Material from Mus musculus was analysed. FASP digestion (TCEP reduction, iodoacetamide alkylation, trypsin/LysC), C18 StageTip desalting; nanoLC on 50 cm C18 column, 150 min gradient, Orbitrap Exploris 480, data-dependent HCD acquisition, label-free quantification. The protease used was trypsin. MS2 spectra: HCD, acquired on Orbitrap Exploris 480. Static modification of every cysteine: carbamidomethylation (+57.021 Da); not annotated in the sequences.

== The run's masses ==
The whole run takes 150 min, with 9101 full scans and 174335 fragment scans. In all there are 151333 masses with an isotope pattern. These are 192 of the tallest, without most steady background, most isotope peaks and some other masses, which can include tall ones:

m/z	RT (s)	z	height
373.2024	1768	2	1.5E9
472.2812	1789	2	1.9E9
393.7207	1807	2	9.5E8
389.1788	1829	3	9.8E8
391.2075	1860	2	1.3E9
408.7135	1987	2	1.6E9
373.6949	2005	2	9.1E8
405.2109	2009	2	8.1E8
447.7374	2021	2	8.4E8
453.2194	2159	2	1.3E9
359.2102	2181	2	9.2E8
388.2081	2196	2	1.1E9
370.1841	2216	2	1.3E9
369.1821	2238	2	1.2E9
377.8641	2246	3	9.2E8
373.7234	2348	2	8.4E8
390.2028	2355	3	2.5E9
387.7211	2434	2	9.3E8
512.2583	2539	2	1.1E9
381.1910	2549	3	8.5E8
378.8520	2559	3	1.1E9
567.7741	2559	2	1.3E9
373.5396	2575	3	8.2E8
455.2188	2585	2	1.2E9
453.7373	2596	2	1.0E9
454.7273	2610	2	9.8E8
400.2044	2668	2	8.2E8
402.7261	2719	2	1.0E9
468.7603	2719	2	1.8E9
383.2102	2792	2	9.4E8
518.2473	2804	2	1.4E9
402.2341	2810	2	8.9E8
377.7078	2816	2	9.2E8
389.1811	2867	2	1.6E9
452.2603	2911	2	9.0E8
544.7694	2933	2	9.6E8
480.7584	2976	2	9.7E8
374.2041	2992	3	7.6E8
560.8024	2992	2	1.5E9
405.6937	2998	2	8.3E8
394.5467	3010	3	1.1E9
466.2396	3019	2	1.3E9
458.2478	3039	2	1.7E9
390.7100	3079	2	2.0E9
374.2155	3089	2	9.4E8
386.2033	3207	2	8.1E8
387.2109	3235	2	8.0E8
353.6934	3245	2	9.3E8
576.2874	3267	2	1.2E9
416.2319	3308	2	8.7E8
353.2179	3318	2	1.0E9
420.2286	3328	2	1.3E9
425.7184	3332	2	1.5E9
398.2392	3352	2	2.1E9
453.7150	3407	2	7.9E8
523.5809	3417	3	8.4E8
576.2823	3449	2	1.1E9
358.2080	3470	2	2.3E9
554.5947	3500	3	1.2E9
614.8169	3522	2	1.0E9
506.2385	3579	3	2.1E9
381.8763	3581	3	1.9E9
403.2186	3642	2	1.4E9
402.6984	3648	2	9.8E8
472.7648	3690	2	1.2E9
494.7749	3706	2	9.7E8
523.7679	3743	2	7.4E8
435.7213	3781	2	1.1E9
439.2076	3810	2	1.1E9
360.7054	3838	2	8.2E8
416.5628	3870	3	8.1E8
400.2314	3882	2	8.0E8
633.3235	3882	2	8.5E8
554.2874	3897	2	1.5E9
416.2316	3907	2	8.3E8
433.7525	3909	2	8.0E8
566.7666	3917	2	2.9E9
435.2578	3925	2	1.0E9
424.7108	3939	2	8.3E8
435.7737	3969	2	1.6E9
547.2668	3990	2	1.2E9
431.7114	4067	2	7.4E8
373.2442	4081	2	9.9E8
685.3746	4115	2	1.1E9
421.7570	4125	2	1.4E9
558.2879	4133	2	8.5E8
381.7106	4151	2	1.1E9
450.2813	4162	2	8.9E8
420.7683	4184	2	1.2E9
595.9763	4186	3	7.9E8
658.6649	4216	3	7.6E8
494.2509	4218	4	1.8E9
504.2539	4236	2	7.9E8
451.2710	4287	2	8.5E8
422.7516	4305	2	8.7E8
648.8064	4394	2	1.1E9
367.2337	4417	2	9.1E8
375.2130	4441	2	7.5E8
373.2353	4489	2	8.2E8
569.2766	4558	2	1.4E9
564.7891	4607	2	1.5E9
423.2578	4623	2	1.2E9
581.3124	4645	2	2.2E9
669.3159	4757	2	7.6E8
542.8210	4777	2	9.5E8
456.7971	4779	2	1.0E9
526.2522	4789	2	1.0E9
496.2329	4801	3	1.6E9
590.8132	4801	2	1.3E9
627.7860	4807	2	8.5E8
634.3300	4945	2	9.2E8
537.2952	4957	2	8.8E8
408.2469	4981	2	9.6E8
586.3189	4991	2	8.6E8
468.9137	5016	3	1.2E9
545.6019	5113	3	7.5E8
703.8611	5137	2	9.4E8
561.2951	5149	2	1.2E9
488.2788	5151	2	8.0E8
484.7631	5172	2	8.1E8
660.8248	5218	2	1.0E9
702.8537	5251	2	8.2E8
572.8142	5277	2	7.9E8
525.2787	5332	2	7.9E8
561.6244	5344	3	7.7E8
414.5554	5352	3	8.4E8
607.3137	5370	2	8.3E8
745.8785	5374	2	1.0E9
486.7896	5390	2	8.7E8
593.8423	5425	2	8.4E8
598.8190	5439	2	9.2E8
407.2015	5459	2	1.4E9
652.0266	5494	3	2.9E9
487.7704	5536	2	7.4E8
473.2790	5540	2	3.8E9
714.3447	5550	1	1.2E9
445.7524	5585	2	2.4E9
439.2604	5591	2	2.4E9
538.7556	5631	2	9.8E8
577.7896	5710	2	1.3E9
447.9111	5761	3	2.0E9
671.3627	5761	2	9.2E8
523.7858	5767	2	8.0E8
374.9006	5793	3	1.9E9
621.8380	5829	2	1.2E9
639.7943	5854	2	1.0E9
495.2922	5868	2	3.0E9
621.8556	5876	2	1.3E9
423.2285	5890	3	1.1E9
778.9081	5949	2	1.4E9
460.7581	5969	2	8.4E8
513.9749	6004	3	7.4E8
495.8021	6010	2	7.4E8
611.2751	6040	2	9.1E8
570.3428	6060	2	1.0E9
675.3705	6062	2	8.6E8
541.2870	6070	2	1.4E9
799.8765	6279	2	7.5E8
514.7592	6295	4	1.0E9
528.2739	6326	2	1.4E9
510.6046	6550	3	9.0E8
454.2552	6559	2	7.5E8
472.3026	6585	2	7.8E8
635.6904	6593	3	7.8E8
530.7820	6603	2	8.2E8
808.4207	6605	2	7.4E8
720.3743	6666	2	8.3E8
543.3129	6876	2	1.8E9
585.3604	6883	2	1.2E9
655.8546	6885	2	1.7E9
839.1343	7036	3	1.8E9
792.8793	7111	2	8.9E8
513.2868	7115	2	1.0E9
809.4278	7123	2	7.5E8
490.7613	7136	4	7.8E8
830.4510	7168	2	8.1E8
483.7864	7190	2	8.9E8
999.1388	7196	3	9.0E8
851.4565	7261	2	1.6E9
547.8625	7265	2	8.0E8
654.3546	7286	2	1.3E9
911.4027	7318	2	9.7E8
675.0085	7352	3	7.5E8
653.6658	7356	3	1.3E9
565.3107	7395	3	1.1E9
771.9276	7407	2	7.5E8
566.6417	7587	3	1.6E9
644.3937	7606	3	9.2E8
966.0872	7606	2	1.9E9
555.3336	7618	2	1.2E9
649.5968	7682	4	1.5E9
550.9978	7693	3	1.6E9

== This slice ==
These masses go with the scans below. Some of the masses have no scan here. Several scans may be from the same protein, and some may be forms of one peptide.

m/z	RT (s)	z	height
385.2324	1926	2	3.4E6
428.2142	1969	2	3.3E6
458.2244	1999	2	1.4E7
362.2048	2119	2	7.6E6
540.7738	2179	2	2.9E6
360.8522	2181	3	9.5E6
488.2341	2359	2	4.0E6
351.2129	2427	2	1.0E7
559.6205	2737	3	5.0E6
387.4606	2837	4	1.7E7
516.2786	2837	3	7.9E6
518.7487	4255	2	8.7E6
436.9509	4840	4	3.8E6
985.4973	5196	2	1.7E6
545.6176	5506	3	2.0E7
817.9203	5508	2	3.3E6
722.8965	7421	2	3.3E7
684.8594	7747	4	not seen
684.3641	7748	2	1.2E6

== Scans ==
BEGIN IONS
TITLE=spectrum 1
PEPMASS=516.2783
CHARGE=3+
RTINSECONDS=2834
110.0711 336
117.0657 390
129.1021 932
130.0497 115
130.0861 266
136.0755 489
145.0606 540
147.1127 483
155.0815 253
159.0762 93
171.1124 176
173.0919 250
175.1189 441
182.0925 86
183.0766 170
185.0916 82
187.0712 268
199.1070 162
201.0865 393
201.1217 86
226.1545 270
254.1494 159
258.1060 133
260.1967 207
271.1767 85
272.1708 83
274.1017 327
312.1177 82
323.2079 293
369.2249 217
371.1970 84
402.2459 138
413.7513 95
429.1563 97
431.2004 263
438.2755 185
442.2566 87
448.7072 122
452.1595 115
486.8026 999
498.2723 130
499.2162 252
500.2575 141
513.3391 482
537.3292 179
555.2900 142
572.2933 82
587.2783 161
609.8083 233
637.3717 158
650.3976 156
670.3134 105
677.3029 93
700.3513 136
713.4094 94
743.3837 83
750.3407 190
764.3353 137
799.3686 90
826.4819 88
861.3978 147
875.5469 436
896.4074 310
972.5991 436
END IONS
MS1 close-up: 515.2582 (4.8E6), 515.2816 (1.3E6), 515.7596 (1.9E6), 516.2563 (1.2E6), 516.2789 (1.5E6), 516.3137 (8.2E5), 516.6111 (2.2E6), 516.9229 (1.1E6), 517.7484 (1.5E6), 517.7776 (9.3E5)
Interpreted peaks: 147.1127 [y1], 260.1967 [y2], 513.3391 [y5], 650.3976 [y6], 875.5469 [y8], 438.2755 [y8(2+)], 972.5991 [y9], 486.8026 [y9(2+)], 537.3292 [y10(2+)], 637.3717 [y12(2+)], 145.0606 [b2], 274.1017 [b3], 129.1021 [y1-18], 130.0861 [y1-17], 117.0657 [a2], 254.1494 [PGV internal], 258.1060 [GEA internal], 323.2079 [PPK internal], 110.0711 [imm H]
First choice: SGEAETPPKHPGVLK
Confidence: confident
Source protein: BAG family molecular chaperone regulator 3 (Bag3, Q9JLV1)
Looks chimeric with: QAEPPKPEDGEPPR (3+), giving 175.1189 [y1], 272.1708 [y2], 369.2249 [y3], 555.2900 [y5], 670.3134 [y6], 896.4074 [y8]

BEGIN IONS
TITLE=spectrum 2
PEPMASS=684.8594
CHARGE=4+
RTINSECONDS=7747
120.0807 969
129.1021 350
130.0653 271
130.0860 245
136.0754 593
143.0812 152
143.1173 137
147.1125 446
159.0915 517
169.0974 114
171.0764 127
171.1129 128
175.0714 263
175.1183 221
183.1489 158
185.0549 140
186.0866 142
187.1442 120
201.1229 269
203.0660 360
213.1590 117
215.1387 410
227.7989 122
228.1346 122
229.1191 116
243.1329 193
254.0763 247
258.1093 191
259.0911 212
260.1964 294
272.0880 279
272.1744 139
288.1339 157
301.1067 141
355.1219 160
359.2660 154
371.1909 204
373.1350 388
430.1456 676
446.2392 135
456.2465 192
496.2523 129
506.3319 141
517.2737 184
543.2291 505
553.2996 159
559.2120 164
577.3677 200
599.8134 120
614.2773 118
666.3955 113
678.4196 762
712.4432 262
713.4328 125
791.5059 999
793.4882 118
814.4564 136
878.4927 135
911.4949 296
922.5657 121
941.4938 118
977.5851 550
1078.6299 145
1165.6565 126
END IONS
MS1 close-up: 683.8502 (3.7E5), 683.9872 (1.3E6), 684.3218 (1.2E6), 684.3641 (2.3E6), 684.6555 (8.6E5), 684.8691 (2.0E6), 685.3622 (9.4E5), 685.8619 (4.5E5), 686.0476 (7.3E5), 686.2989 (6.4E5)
Interpreted peaks: 147.1125 [y1], 260.1964 [y2], 359.2660 [y3], 506.3319 [y4], 577.3677 [y5], 678.4196 [y6], 791.5059 [y7], 977.5851 [y8], 1078.6299 [y9], 1165.6565 [y10], 129.1021 [y1-18], 130.0860 [y1-17], 878.4927 [y15-18(2+)], 171.0764 [b3-17(2+)], 120.0807 [imm F], 159.0915 [imm W]
First choice: KNDGSFGAWLHRDSSTWLTAFVLK
Confidence: probable
Source protein: Complement C4-B (C4b, P01029)

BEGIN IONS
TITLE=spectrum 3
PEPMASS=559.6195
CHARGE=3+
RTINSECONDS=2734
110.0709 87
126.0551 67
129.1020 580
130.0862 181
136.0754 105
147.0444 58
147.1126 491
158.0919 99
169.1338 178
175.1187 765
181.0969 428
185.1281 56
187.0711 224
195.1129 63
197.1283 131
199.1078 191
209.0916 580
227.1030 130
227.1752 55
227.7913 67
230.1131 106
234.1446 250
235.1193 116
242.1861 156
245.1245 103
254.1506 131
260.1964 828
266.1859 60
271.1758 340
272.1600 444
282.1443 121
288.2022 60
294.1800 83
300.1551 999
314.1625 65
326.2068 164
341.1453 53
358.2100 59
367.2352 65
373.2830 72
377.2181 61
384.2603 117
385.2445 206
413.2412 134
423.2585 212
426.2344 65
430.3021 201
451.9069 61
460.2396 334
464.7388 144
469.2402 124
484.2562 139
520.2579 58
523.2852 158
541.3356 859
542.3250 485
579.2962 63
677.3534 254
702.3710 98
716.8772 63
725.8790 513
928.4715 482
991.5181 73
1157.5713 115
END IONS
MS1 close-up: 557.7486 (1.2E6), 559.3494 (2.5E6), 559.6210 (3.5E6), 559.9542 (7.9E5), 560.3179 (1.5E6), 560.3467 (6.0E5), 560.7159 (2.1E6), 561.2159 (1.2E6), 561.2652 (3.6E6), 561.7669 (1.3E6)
Interpreted peaks: 147.1126 [y1], 234.1446 [y2], 460.2396 [y4], 702.3710 [y6], 928.4715 [y8], 464.7388 [y8(2+)], 1157.5713 [y10], 579.2962 [y10(2+)], 677.3534 [y12(2+)], 451.9069 [y12(3+)], 725.8790 [y13(2+)], 484.2562 [y13(3+)], 227.1030 [b2], 129.1020 [y1-18], 130.0862 [y1-17], 520.2579 [y9-17(2+)], 716.8772 [y13-18(2+)], 209.0916 [b2-18], 199.1078 [a2], 294.1800 [PPV internal], 341.1453 [PEN internal], 426.2344 [PVTQ internal], 469.2402 [PENK internal], 523.2852 [PPVTQ internal]
First choice: EPPPVTQPENKPESK
Confidence: confident
Source protein: BAG family molecular chaperone regulator 3 (Bag3, Q9JLV1)

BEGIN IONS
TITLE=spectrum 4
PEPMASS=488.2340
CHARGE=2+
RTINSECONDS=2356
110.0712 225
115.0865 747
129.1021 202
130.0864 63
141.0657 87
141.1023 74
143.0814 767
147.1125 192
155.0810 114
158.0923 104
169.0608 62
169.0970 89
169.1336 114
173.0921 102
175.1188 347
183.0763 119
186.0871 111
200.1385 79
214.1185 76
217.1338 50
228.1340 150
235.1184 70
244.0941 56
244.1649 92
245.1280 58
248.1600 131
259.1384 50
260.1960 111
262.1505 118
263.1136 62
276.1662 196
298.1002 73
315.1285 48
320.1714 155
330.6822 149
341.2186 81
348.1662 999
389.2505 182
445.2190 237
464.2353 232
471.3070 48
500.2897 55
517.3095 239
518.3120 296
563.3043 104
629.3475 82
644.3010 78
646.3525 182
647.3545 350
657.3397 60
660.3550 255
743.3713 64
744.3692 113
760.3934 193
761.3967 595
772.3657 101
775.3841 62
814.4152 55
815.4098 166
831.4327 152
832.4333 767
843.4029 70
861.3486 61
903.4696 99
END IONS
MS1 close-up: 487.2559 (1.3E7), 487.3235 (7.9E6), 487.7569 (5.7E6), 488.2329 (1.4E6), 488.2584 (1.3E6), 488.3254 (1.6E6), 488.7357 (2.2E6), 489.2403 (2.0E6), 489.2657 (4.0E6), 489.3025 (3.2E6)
Interpreted peaks: 147.1125 [y1], 248.1600 [y2], 464.2353 [y4], 563.3043 [y5], 660.3550 [y6], 330.6822 [y6(2+)], 775.3841 [y7], 129.1021 [y1-18], 130.0864 [y1-17], 183.0763 [b2-18], 298.1002 [b3-18], 173.0921 [a2]
First choice: EADPVSETK
Confidence: probable
Source protein: Formin-binding protein 4 (Fnbp4, Q6ZQ03)

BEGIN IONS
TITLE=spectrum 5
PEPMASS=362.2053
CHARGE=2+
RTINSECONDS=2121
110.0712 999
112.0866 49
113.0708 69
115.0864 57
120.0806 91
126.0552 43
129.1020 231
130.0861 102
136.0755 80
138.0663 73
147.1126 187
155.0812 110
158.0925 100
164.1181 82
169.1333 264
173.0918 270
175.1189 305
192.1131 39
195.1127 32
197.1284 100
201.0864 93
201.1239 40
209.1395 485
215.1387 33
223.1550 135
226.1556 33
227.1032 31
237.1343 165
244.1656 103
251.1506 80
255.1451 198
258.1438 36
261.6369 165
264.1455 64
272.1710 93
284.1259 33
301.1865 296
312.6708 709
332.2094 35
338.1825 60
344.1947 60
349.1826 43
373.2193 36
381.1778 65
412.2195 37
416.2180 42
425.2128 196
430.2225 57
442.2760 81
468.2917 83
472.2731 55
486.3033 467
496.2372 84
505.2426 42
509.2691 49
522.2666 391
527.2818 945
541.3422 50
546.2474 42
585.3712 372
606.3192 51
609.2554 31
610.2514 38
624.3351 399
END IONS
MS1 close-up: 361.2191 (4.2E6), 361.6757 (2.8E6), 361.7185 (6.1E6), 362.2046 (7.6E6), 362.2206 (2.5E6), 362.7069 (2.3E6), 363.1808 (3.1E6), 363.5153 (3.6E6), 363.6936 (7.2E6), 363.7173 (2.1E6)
Interpreted peaks: 147.1126 [y1], 244.1656 [y2], 301.1865 [y3], 527.2818 [y5], 264.1455 [y5(2+)], 624.3351 [y6], 312.6708 [y6(2+)], 197.1284 [b2], 129.1020 [y1-18], 130.0861 [y1-17], 226.1556 [y2-18], 412.2195 [y4-18], 509.2691 [y5-18], 606.3192 [y6-18], 169.1333 [a2], 284.1259 [PEG internal], 381.1778 [PPEG internal]
First choice: VPPEGPK
Confidence: confident
Source protein: BAG family molecular chaperone regulator 3 (Bag3, Q9JLV1)

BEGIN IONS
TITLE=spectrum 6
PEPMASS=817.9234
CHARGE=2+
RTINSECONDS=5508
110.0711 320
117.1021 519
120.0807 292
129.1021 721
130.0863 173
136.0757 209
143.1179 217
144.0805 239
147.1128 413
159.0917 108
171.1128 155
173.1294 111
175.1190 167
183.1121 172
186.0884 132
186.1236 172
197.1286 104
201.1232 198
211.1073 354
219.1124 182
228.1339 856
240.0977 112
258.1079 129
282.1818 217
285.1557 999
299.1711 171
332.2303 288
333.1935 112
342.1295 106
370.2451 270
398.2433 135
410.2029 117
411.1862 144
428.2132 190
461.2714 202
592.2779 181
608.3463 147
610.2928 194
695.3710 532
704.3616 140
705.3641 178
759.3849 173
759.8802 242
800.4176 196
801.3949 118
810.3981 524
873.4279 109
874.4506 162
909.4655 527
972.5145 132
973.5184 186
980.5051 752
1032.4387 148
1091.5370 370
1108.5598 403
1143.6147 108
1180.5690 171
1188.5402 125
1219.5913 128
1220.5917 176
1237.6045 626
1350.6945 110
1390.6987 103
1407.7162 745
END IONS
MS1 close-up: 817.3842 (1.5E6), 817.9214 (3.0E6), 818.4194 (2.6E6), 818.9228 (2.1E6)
Interpreted peaks: 147.1128 [y1], 332.2303 [y3], 461.2714 [y4], 608.3463 [y5], 695.3710 [y6], 810.3981 [y7], 909.4655 [y8], 980.5051 [y9], 1108.5598 [y10], 1237.6045 [y11], 1350.6945 [y12], 1407.7162 [y13], 704.3616 [y13(2+)], 228.1339 [b2], 285.1557 [b3], 398.2433 [b4], 129.1021 [y1-18], 130.0863 [y1-17], 1091.5370 [y10-17], 1219.5913 [y11-18], 1220.5917 [y11-17], 610.2928 [y11-18(2+)], 1390.6987 [y13-17], 759.3849 [y14-18(2+)], 759.8802 [y14-17(2+)], 211.1073 [b2-17], 370.2451 [a4], 143.1179 [GL-28 internal], 171.1128 [GL internal], 186.0884 [QG internal], 186.1236 [GK internal], 240.0977 [EQ-18 internal], 258.1079 [EQ internal], 299.1711 [QGL internal], 428.2132 [QGLE internal], 120.0807 [imm F]
First choice: VQGLEQAVDSFEGKK
Confidence: confident
Source protein: BAG family molecular chaperone regulator 3 (Bag3, Q9JLV1)

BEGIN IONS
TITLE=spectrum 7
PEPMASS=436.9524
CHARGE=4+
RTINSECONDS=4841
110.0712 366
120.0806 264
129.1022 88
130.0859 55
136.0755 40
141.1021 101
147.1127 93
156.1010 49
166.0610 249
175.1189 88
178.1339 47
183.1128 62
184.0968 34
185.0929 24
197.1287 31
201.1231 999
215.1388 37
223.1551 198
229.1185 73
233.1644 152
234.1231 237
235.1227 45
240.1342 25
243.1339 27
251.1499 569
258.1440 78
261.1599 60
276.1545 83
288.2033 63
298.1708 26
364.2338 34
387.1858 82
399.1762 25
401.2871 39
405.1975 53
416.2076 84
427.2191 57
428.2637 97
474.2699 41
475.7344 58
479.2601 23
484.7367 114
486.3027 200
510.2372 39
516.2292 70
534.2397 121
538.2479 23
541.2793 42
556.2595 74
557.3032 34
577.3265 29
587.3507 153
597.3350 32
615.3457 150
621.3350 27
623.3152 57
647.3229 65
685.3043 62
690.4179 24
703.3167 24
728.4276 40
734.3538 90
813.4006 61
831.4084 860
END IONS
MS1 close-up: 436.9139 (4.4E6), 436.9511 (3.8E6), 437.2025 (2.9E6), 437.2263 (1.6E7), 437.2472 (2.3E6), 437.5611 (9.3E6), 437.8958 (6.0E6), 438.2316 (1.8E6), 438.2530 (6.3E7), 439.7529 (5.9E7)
Interpreted peaks: 175.1189 [y1], 534.2397 [y4], 647.3229 [y5], 734.3538 [y6], 243.1339 [b2], 516.2292 [b5], 215.1388 [a2], 110.0712 [imm H]
First choice: Q[Deamidated]LSADSAEAHSLNMNR
Confidence: likely
Source protein: Serine/threonine-protein kinase SIK3 (Sik3, Q6P4S6), if the peptide is right

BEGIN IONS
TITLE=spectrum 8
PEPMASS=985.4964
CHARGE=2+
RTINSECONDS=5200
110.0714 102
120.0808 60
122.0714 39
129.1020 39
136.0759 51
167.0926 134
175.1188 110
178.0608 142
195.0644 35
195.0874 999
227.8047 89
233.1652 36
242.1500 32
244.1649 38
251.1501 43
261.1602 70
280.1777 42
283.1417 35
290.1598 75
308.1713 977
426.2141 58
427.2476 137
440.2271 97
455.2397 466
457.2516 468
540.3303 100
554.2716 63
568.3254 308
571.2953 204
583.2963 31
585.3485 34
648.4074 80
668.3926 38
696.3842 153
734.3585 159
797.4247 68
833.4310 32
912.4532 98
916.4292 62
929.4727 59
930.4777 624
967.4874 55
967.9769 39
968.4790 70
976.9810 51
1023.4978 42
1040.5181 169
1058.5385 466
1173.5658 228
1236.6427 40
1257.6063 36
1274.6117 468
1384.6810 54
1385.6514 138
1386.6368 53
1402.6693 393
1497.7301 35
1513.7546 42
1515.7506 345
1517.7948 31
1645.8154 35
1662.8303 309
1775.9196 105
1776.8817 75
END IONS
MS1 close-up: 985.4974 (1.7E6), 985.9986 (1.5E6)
Interpreted peaks: 175.1188 [y1], 457.2516 [y4], 571.2953 [y5], 734.3585 [y6], 1515.7506 [y13], 1662.8303 [y14], 1775.9196 [y15], 195.0874 [b2], 308.1713 [b3], 455.2397 [b4], 1236.6427 [b11], 1513.7546 [b13], 440.2271 [y4-17], 554.2716 [y5-17], 1497.7301 [y13-18], 290.1598 [b3-18], 167.0926 [a2], 280.1777 [a3], 427.2476 [a4], 976.9810 [prec-17(2+)], 233.1652 [IF-28 internal], 251.1501 [HI internal], 261.1602 [IF internal], 283.1417 [PGQ internal], 110.0714 [imm H], 120.0808 [imm F], 136.0759 [imm Y]
First choice: GHIFVQTDQPIYNPGQR
Confidence: probable
Source protein: Complement C4-B (C4b, P01029) (or a close relative)

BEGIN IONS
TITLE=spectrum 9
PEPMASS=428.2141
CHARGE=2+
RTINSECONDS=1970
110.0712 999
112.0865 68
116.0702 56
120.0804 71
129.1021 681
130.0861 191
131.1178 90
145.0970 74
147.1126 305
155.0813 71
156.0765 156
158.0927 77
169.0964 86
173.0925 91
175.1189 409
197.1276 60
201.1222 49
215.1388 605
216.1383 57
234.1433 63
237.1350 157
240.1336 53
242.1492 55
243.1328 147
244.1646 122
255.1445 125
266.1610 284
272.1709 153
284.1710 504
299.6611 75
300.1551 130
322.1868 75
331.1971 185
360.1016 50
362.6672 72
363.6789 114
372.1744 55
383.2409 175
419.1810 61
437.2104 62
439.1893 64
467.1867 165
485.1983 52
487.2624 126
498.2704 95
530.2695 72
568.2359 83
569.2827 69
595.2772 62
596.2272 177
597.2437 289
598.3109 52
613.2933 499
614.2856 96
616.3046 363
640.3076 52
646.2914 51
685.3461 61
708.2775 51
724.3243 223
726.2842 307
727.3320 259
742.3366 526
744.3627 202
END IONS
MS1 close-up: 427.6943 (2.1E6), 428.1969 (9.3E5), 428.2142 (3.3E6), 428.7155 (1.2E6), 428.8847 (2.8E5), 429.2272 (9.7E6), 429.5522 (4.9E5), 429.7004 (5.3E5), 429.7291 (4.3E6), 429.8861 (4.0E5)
Interpreted peaks: 147.1126 [y1], 284.1710 [y2], 383.2409 [y3], 498.2704 [y4], 613.2933 [y5], 742.3366 [y6], 243.1328 [b2], 129.1021 [y1-18], 130.0861 [y1-17], 266.1610 [y2-18], 595.2772 [y5-18], 724.3243 [y6-18], 362.6672 [y6-18(2+)], 215.1388 [a2], 237.1350 [VH internal], 360.1016 [EDD internal], 467.1867 [DDVH internal], 110.0712 [imm H]
First choice: LEDDVHK
Confidence: probable
Source protein: G kinase-anchoring protein 1 (Gkap1, Q9JMB0) (or a close relative)

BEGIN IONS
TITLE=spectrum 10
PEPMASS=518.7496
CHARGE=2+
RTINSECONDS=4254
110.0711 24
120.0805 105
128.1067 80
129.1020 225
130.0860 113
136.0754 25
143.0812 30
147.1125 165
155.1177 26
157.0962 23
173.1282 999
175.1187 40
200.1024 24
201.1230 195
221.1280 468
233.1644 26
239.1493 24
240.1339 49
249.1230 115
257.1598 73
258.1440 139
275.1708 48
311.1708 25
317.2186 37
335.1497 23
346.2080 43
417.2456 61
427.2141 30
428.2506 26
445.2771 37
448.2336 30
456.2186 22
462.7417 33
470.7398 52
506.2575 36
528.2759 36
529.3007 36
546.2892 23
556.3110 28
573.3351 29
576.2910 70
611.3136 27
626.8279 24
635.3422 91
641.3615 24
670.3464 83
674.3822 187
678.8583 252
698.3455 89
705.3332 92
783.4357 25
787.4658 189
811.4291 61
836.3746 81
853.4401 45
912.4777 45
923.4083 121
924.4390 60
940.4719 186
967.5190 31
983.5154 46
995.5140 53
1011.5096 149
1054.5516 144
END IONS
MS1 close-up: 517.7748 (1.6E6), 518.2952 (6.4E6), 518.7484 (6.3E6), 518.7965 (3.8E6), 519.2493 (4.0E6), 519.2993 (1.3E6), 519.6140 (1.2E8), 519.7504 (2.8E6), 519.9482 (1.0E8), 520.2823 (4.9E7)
Interpreted peaks: 175.1187 [y1], 335.1497 [y2], 448.2336 [y3], 576.2910 [y4], 705.3332 [y5], 836.3746 [y6], 923.4083 [y7], 201.1230 [b2], 173.1282 [a2]
First choice: LSMEQICR
Confidence: confident
Source protein: Serine/threonine-protein kinase SIK3 (Sik3, Q6P4S6)
Looks chimeric with: TFITQQGIK (2+), giving 147.1125 [y1], 249.1230 [b2], 317.2186 [y3], 445.2771 [y4], 573.3351 [y5], 674.3822 [y6], 787.4658 [y7]

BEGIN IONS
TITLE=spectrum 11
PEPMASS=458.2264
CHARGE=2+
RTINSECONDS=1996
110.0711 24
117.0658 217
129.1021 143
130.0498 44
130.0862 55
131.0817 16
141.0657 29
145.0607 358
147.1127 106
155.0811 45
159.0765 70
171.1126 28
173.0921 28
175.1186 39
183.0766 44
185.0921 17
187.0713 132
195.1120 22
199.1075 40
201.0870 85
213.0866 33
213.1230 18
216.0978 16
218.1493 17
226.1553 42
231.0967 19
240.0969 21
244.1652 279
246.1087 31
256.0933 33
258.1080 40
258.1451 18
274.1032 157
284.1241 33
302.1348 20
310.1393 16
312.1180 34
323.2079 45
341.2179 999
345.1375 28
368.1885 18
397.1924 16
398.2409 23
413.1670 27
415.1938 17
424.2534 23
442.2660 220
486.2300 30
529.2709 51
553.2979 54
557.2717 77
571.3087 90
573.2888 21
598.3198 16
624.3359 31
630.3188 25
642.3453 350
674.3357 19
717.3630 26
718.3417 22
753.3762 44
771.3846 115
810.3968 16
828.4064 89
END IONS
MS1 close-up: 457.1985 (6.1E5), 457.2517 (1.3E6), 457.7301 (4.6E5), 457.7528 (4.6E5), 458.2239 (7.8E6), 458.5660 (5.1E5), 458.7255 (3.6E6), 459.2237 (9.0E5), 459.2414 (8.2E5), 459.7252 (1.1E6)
Compared with scan 1, the neutral mass is about 631.37 Da lighter. Recurring here: scan 1's b2, b3 and y1. Shifted by that mass: that scan's y8 to 244.1652 (y2 here), y9 to 341.2179 (y3 here).
Interpreted peaks: 147.1127 [y1], 244.1652 [y2], 341.2179 [y3], 442.2660 [y4], 571.3087 [y5], 642.3453 [y6], 771.3846 [y7], 828.4064 [y8], 145.0607 [b2], 274.1032 [b3], 345.1375 [b4], 129.1021 [y1-18], 130.0862 [y1-17], 226.1553 [y2-18], 323.2079 [y3-18], 424.2534 [y4-18], 213.1230 [y4-17(2+)], 553.2979 [y5-18], 624.3359 [y6-18], 753.3762 [y7-18], 810.3968 [y8-18], 256.0933 [b3-18], 117.0658 [a2], 246.1087 [a3], 159.0765 [GE-28 internal], 171.1126 [TP-28 internal], 173.0921 [EA-28 internal], 183.0766 [EA-18 internal], 187.0713 [GE internal], 195.1120 [PP internal], 199.1075 [TP internal], 201.0870 [EA internal], 213.0866 [ET-18 internal], 231.0967 [ET internal], 240.0969 [GEA-18 internal], 258.1080 [GEA internal], 284.1241 [AET-18 internal], 302.1348 [AET internal]
First choice: SGEAETPPK
Confidence: confident
Source protein: BAG family molecular chaperone regulator 3 (Bag3, Q9JLV1)

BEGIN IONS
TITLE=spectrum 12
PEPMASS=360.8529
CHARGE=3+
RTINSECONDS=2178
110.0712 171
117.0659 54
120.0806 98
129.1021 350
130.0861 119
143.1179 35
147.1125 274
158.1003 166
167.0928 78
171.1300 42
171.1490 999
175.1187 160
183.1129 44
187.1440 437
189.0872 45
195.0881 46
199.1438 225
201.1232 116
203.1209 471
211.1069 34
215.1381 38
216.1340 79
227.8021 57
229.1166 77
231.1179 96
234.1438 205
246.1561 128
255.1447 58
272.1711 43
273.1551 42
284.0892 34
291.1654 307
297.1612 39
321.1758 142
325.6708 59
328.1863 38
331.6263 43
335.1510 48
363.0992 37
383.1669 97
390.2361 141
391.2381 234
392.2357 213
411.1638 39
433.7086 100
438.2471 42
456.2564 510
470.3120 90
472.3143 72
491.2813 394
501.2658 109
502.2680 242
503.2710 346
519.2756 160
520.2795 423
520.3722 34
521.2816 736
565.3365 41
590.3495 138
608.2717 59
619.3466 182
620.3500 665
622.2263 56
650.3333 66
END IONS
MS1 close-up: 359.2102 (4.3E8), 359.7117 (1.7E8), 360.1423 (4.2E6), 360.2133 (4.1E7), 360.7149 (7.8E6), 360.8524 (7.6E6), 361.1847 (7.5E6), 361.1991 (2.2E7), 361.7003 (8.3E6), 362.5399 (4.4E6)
Interpreted peaks: 175.1187 [y1], 272.1711 [y2], 456.2564 [y4], 297.1612 [y5(2+)], 650.3333 [y6], 325.6708 [y6(2+)], 433.7086 [y8(2+)], 215.1381 [b2], 255.1447 [y2-17], 438.2471 [y4-18], 187.1440 [a2], 110.0712 [imm H]
First choice: TISEGHPSPR
Confidence: confident
Source protein: Arylsulfatase B (Arsb, P50429)

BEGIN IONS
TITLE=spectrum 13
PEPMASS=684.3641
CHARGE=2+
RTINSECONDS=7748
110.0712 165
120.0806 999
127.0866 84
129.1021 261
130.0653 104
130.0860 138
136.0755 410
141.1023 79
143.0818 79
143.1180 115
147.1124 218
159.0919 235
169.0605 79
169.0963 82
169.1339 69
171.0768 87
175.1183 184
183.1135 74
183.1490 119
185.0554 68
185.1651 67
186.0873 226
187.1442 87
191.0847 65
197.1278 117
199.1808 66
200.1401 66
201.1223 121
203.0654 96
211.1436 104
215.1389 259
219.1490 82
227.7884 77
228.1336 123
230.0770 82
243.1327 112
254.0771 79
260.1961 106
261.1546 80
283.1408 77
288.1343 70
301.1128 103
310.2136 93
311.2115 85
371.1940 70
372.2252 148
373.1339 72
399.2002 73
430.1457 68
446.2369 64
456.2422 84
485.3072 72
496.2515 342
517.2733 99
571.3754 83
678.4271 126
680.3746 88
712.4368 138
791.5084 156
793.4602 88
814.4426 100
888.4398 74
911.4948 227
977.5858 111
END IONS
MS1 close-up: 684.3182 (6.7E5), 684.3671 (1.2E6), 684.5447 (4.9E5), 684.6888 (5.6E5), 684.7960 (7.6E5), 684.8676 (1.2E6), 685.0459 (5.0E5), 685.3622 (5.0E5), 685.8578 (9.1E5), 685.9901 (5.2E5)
Against scan 2, the neutral mass is about 1368.69 Da lighter. Shared peaks include scan 2's y1, y2, y6, y7 and y8.
Interpreted peaks: 147.1124 [y1], 260.1961 [y2], 678.4271 [y6], 791.5084 [y7], 977.5858 [y8], 203.0654 [b2], 129.1021 [y1-18], 130.0860 [y1-17], 185.0554 [b2-18], 373.1339 [b4-18], 120.0806 [imm F], 159.0919 [imm W]
First choice: DSSTWLTAFVLK
Confidence: confident
Source protein: Complement C4-B (C4b, P01029) (or a close relative)
Looks chimeric with: ANFVANDLDWLLALPHDK (3+), giving 186.0873 [b2], 399.2002 [y3], 496.2515 [y4], 680.3746 [y6], 793.4602 [y7]

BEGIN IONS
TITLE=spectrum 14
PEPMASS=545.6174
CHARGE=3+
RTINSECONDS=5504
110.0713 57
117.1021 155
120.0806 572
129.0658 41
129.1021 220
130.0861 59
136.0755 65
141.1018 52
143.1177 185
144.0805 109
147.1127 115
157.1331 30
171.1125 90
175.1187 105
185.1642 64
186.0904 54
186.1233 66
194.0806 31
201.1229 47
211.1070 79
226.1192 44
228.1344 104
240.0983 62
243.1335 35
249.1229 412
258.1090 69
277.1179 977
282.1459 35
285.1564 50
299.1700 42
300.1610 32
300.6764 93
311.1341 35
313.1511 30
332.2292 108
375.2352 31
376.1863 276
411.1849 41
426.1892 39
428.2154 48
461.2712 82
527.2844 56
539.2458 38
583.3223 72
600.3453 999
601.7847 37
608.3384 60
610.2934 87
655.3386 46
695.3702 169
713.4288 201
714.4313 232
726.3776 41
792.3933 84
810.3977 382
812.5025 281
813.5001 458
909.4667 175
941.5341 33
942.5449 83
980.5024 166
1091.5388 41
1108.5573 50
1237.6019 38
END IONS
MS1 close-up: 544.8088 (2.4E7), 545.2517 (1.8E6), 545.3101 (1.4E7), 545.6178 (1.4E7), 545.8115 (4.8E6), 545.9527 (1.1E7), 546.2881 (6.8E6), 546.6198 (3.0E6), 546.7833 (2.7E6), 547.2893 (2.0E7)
Same neutral mass as scan 6, at another charge and at about the same time. Recurring here: scan 6's y4, y5, y6, y7, y8, y9, y10 and y11.
Interpreted peaks: 147.1127 [y1], 332.2292 [y3], 461.2712 [y4], 608.3384 [y5], 695.3702 [y6], 810.3977 [y7], 909.4667 [y8], 980.5024 [y9], 1108.5573 [y10], 1237.6019 [y11], 228.1344 [b2], 285.1564 [b3], 527.2844 [b5], 655.3386 [b6], 726.3776 [b7], 129.1021 [y1-18], 130.0861 [y1-17], 792.3933 [y7-18], 1091.5388 [y10-17], 610.2934 [y11-18(2+)], 211.1070 [b2-17], 299.1700 [QGL internal], 428.2154 [QGLE internal], 120.0806 [imm F]
First choice: VQGLEQAVDSFEGKK
Confidence: confident
Source protein: BAG family molecular chaperone regulator 3 (Bag3, Q9JLV1)
Looks chimeric with: FEVIPQSIR (2+), giving 175.1187 [y1], 277.1179 [b2], 375.2352 [y3], 376.1863 [b3], 600.3453 [y5], 713.4288 [y6], 812.5025 [y7], 941.5341 [y8]

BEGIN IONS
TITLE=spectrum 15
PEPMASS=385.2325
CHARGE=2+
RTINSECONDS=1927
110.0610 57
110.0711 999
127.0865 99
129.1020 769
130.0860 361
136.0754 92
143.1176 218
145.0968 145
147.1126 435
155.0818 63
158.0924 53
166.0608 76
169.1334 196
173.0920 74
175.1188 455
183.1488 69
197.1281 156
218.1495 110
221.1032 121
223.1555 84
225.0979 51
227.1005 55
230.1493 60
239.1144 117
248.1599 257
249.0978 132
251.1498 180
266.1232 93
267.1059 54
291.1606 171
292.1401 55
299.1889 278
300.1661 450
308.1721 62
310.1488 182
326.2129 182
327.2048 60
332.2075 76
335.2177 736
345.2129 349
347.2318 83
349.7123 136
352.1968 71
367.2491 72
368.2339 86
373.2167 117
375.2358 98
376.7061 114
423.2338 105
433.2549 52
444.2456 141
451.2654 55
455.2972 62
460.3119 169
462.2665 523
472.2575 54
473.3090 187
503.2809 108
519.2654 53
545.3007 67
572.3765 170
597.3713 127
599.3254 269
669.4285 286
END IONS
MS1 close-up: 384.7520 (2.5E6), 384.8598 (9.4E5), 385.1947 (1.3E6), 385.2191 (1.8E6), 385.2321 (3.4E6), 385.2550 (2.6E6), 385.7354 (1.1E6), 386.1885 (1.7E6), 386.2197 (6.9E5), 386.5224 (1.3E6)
Interpreted peaks: 147.1126 [y1], 248.1599 [y2], 347.2318 [y3], 460.3119 [y4], 597.3713 [y5], 299.1889 [y5(2+)], 349.7123 [y6(2+)], 173.0920 [b2], 310.1488 [b3], 423.2338 [b4], 129.1020 [y1-18], 130.0860 [y1-17], 230.1493 [y2-18], 155.0818 [b2-18], 292.1401 [b3-18], 145.0968 [a2], 352.1968 [THL internal], 451.2654 [THLV internal], 110.0711 [imm H]
First choice: ATHLVTK
Confidence: confident
Source protein: Serine/threonine-protein kinase SIK3 (Sik3, Q6P4S6)

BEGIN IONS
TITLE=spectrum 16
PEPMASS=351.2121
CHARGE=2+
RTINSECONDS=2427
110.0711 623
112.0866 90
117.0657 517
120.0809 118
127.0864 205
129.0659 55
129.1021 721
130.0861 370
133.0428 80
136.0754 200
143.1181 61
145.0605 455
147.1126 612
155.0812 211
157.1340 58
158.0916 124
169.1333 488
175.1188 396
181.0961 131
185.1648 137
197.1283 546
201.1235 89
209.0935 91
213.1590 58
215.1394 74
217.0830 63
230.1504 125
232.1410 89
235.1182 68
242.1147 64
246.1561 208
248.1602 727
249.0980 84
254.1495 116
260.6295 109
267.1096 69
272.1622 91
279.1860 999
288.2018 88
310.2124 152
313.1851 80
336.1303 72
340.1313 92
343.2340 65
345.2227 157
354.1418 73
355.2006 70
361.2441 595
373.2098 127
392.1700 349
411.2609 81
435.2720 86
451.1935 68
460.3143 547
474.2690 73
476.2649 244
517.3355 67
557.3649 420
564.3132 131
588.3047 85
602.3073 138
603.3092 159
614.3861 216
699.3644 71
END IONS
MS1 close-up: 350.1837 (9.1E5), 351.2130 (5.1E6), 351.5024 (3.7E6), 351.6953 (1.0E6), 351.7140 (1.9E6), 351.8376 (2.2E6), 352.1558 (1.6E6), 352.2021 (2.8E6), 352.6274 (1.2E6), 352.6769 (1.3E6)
Interpreted peaks: 147.1126 [y1], 248.1602 [y2], 361.2441 [y3], 460.3143 [y4], 557.3649 [y5], 279.1860 [y5(2+)], 614.3861 [y6], 145.0605 [b2], 242.1147 [b3], 129.1021 [y1-18], 130.0861 [y1-17], 230.1504 [y2-18], 343.2340 [y3-18], 117.0657 [a2], 127.0864 [GP-28 internal], 155.0812 [GP internal], 169.1333 [PV-28 internal], 185.1648 [VI-28 internal], 197.1283 [PV internal], 213.1590 [VI internal], 215.1394 [IT internal], 254.1495 [GPV internal], 310.2124 [PVI internal], 411.2609 [PVIT internal]
First choice: SGPVITK
Confidence: confident
Source protein: Formin-binding protein 4 (Fnbp4, Q6ZQ03) (or a close relative)
Looks chimeric with: SEHPPLCGR (3+), giving 175.1188 [y1], 217.0830 [b2], 232.1410 [y2], 354.1418 [b3], 392.1700 [y3], 451.1935 [b4], 602.3073 [y5], 699.3644 [y6]

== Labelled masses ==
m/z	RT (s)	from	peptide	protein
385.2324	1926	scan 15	ATHLVTK	Sik3
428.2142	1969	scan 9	LEDDVHK	Gkap1 (or a close relative)
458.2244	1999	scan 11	SGEAETPPK	Bag3
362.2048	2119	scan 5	VPPEGPK	Bag3
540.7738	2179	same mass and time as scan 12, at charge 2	TISEGHPSPR	Arsb
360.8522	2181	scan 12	TISEGHPSPR	Arsb
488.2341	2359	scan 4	EADPVSETK	Fnbp4
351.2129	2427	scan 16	SGPVITK	Fnbp4 (or a close relative)
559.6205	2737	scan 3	EPPPVTQPENKPESK	Bag3
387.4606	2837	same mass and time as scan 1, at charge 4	SGEAETPPKHPGVLK	Bag3
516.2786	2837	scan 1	SGEAETPPKHPGVLK	Bag3
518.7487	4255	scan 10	LSMEQICR	Sik3
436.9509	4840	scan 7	Q[Deamidated]LSADSAEAHSLNMNR (uncertain)	Sik3, if the peptide is right
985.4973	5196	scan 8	GHIFVQTDQPIYNPGQR	C4b (or a close relative)
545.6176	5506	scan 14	VQGLEQAVDSFEGKK	Bag3
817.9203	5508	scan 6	VQGLEQAVDSFEGKK	Bag3
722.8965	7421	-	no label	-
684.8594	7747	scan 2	KNDGSFGAWLHRDSSTWLTAFVLK	C4b
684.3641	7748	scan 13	DSSTWLTAFVLK	C4b (or a close relative)

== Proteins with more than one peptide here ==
- Scans 1, 3, 5, 6, 11 and 14: 5 peptides of BAG family molecular chaperone regulator 3 (Bag3, Q9JLV1). These scans cover residues 56-62, 315-329, 415-429 and 437-451 of its 577 residues.
- Scans 2, 8 and 13: 3 peptides of Complement C4-B (C4b, P01029). These scans cover residues 137-153 and 1057-1080 of its 1738 residues. 2 of the peptides could also come from a close relative.
- Scans 4 and 16: 2 peptides of Formin-binding protein 4 (Fnbp4, Q6ZQ03). These scans cover residues 295-301 and 353-361 of its 1031 residues. 1 of the peptides could also come from a close relative.
- Scans 10 and 15: 2 peptides of Serine/threonine-protein kinase SIK3 (Sik3, Q6P4S6). These scans cover residues 83-89 and 306-313 of its 1369 residues. Scan 7 may belong here too.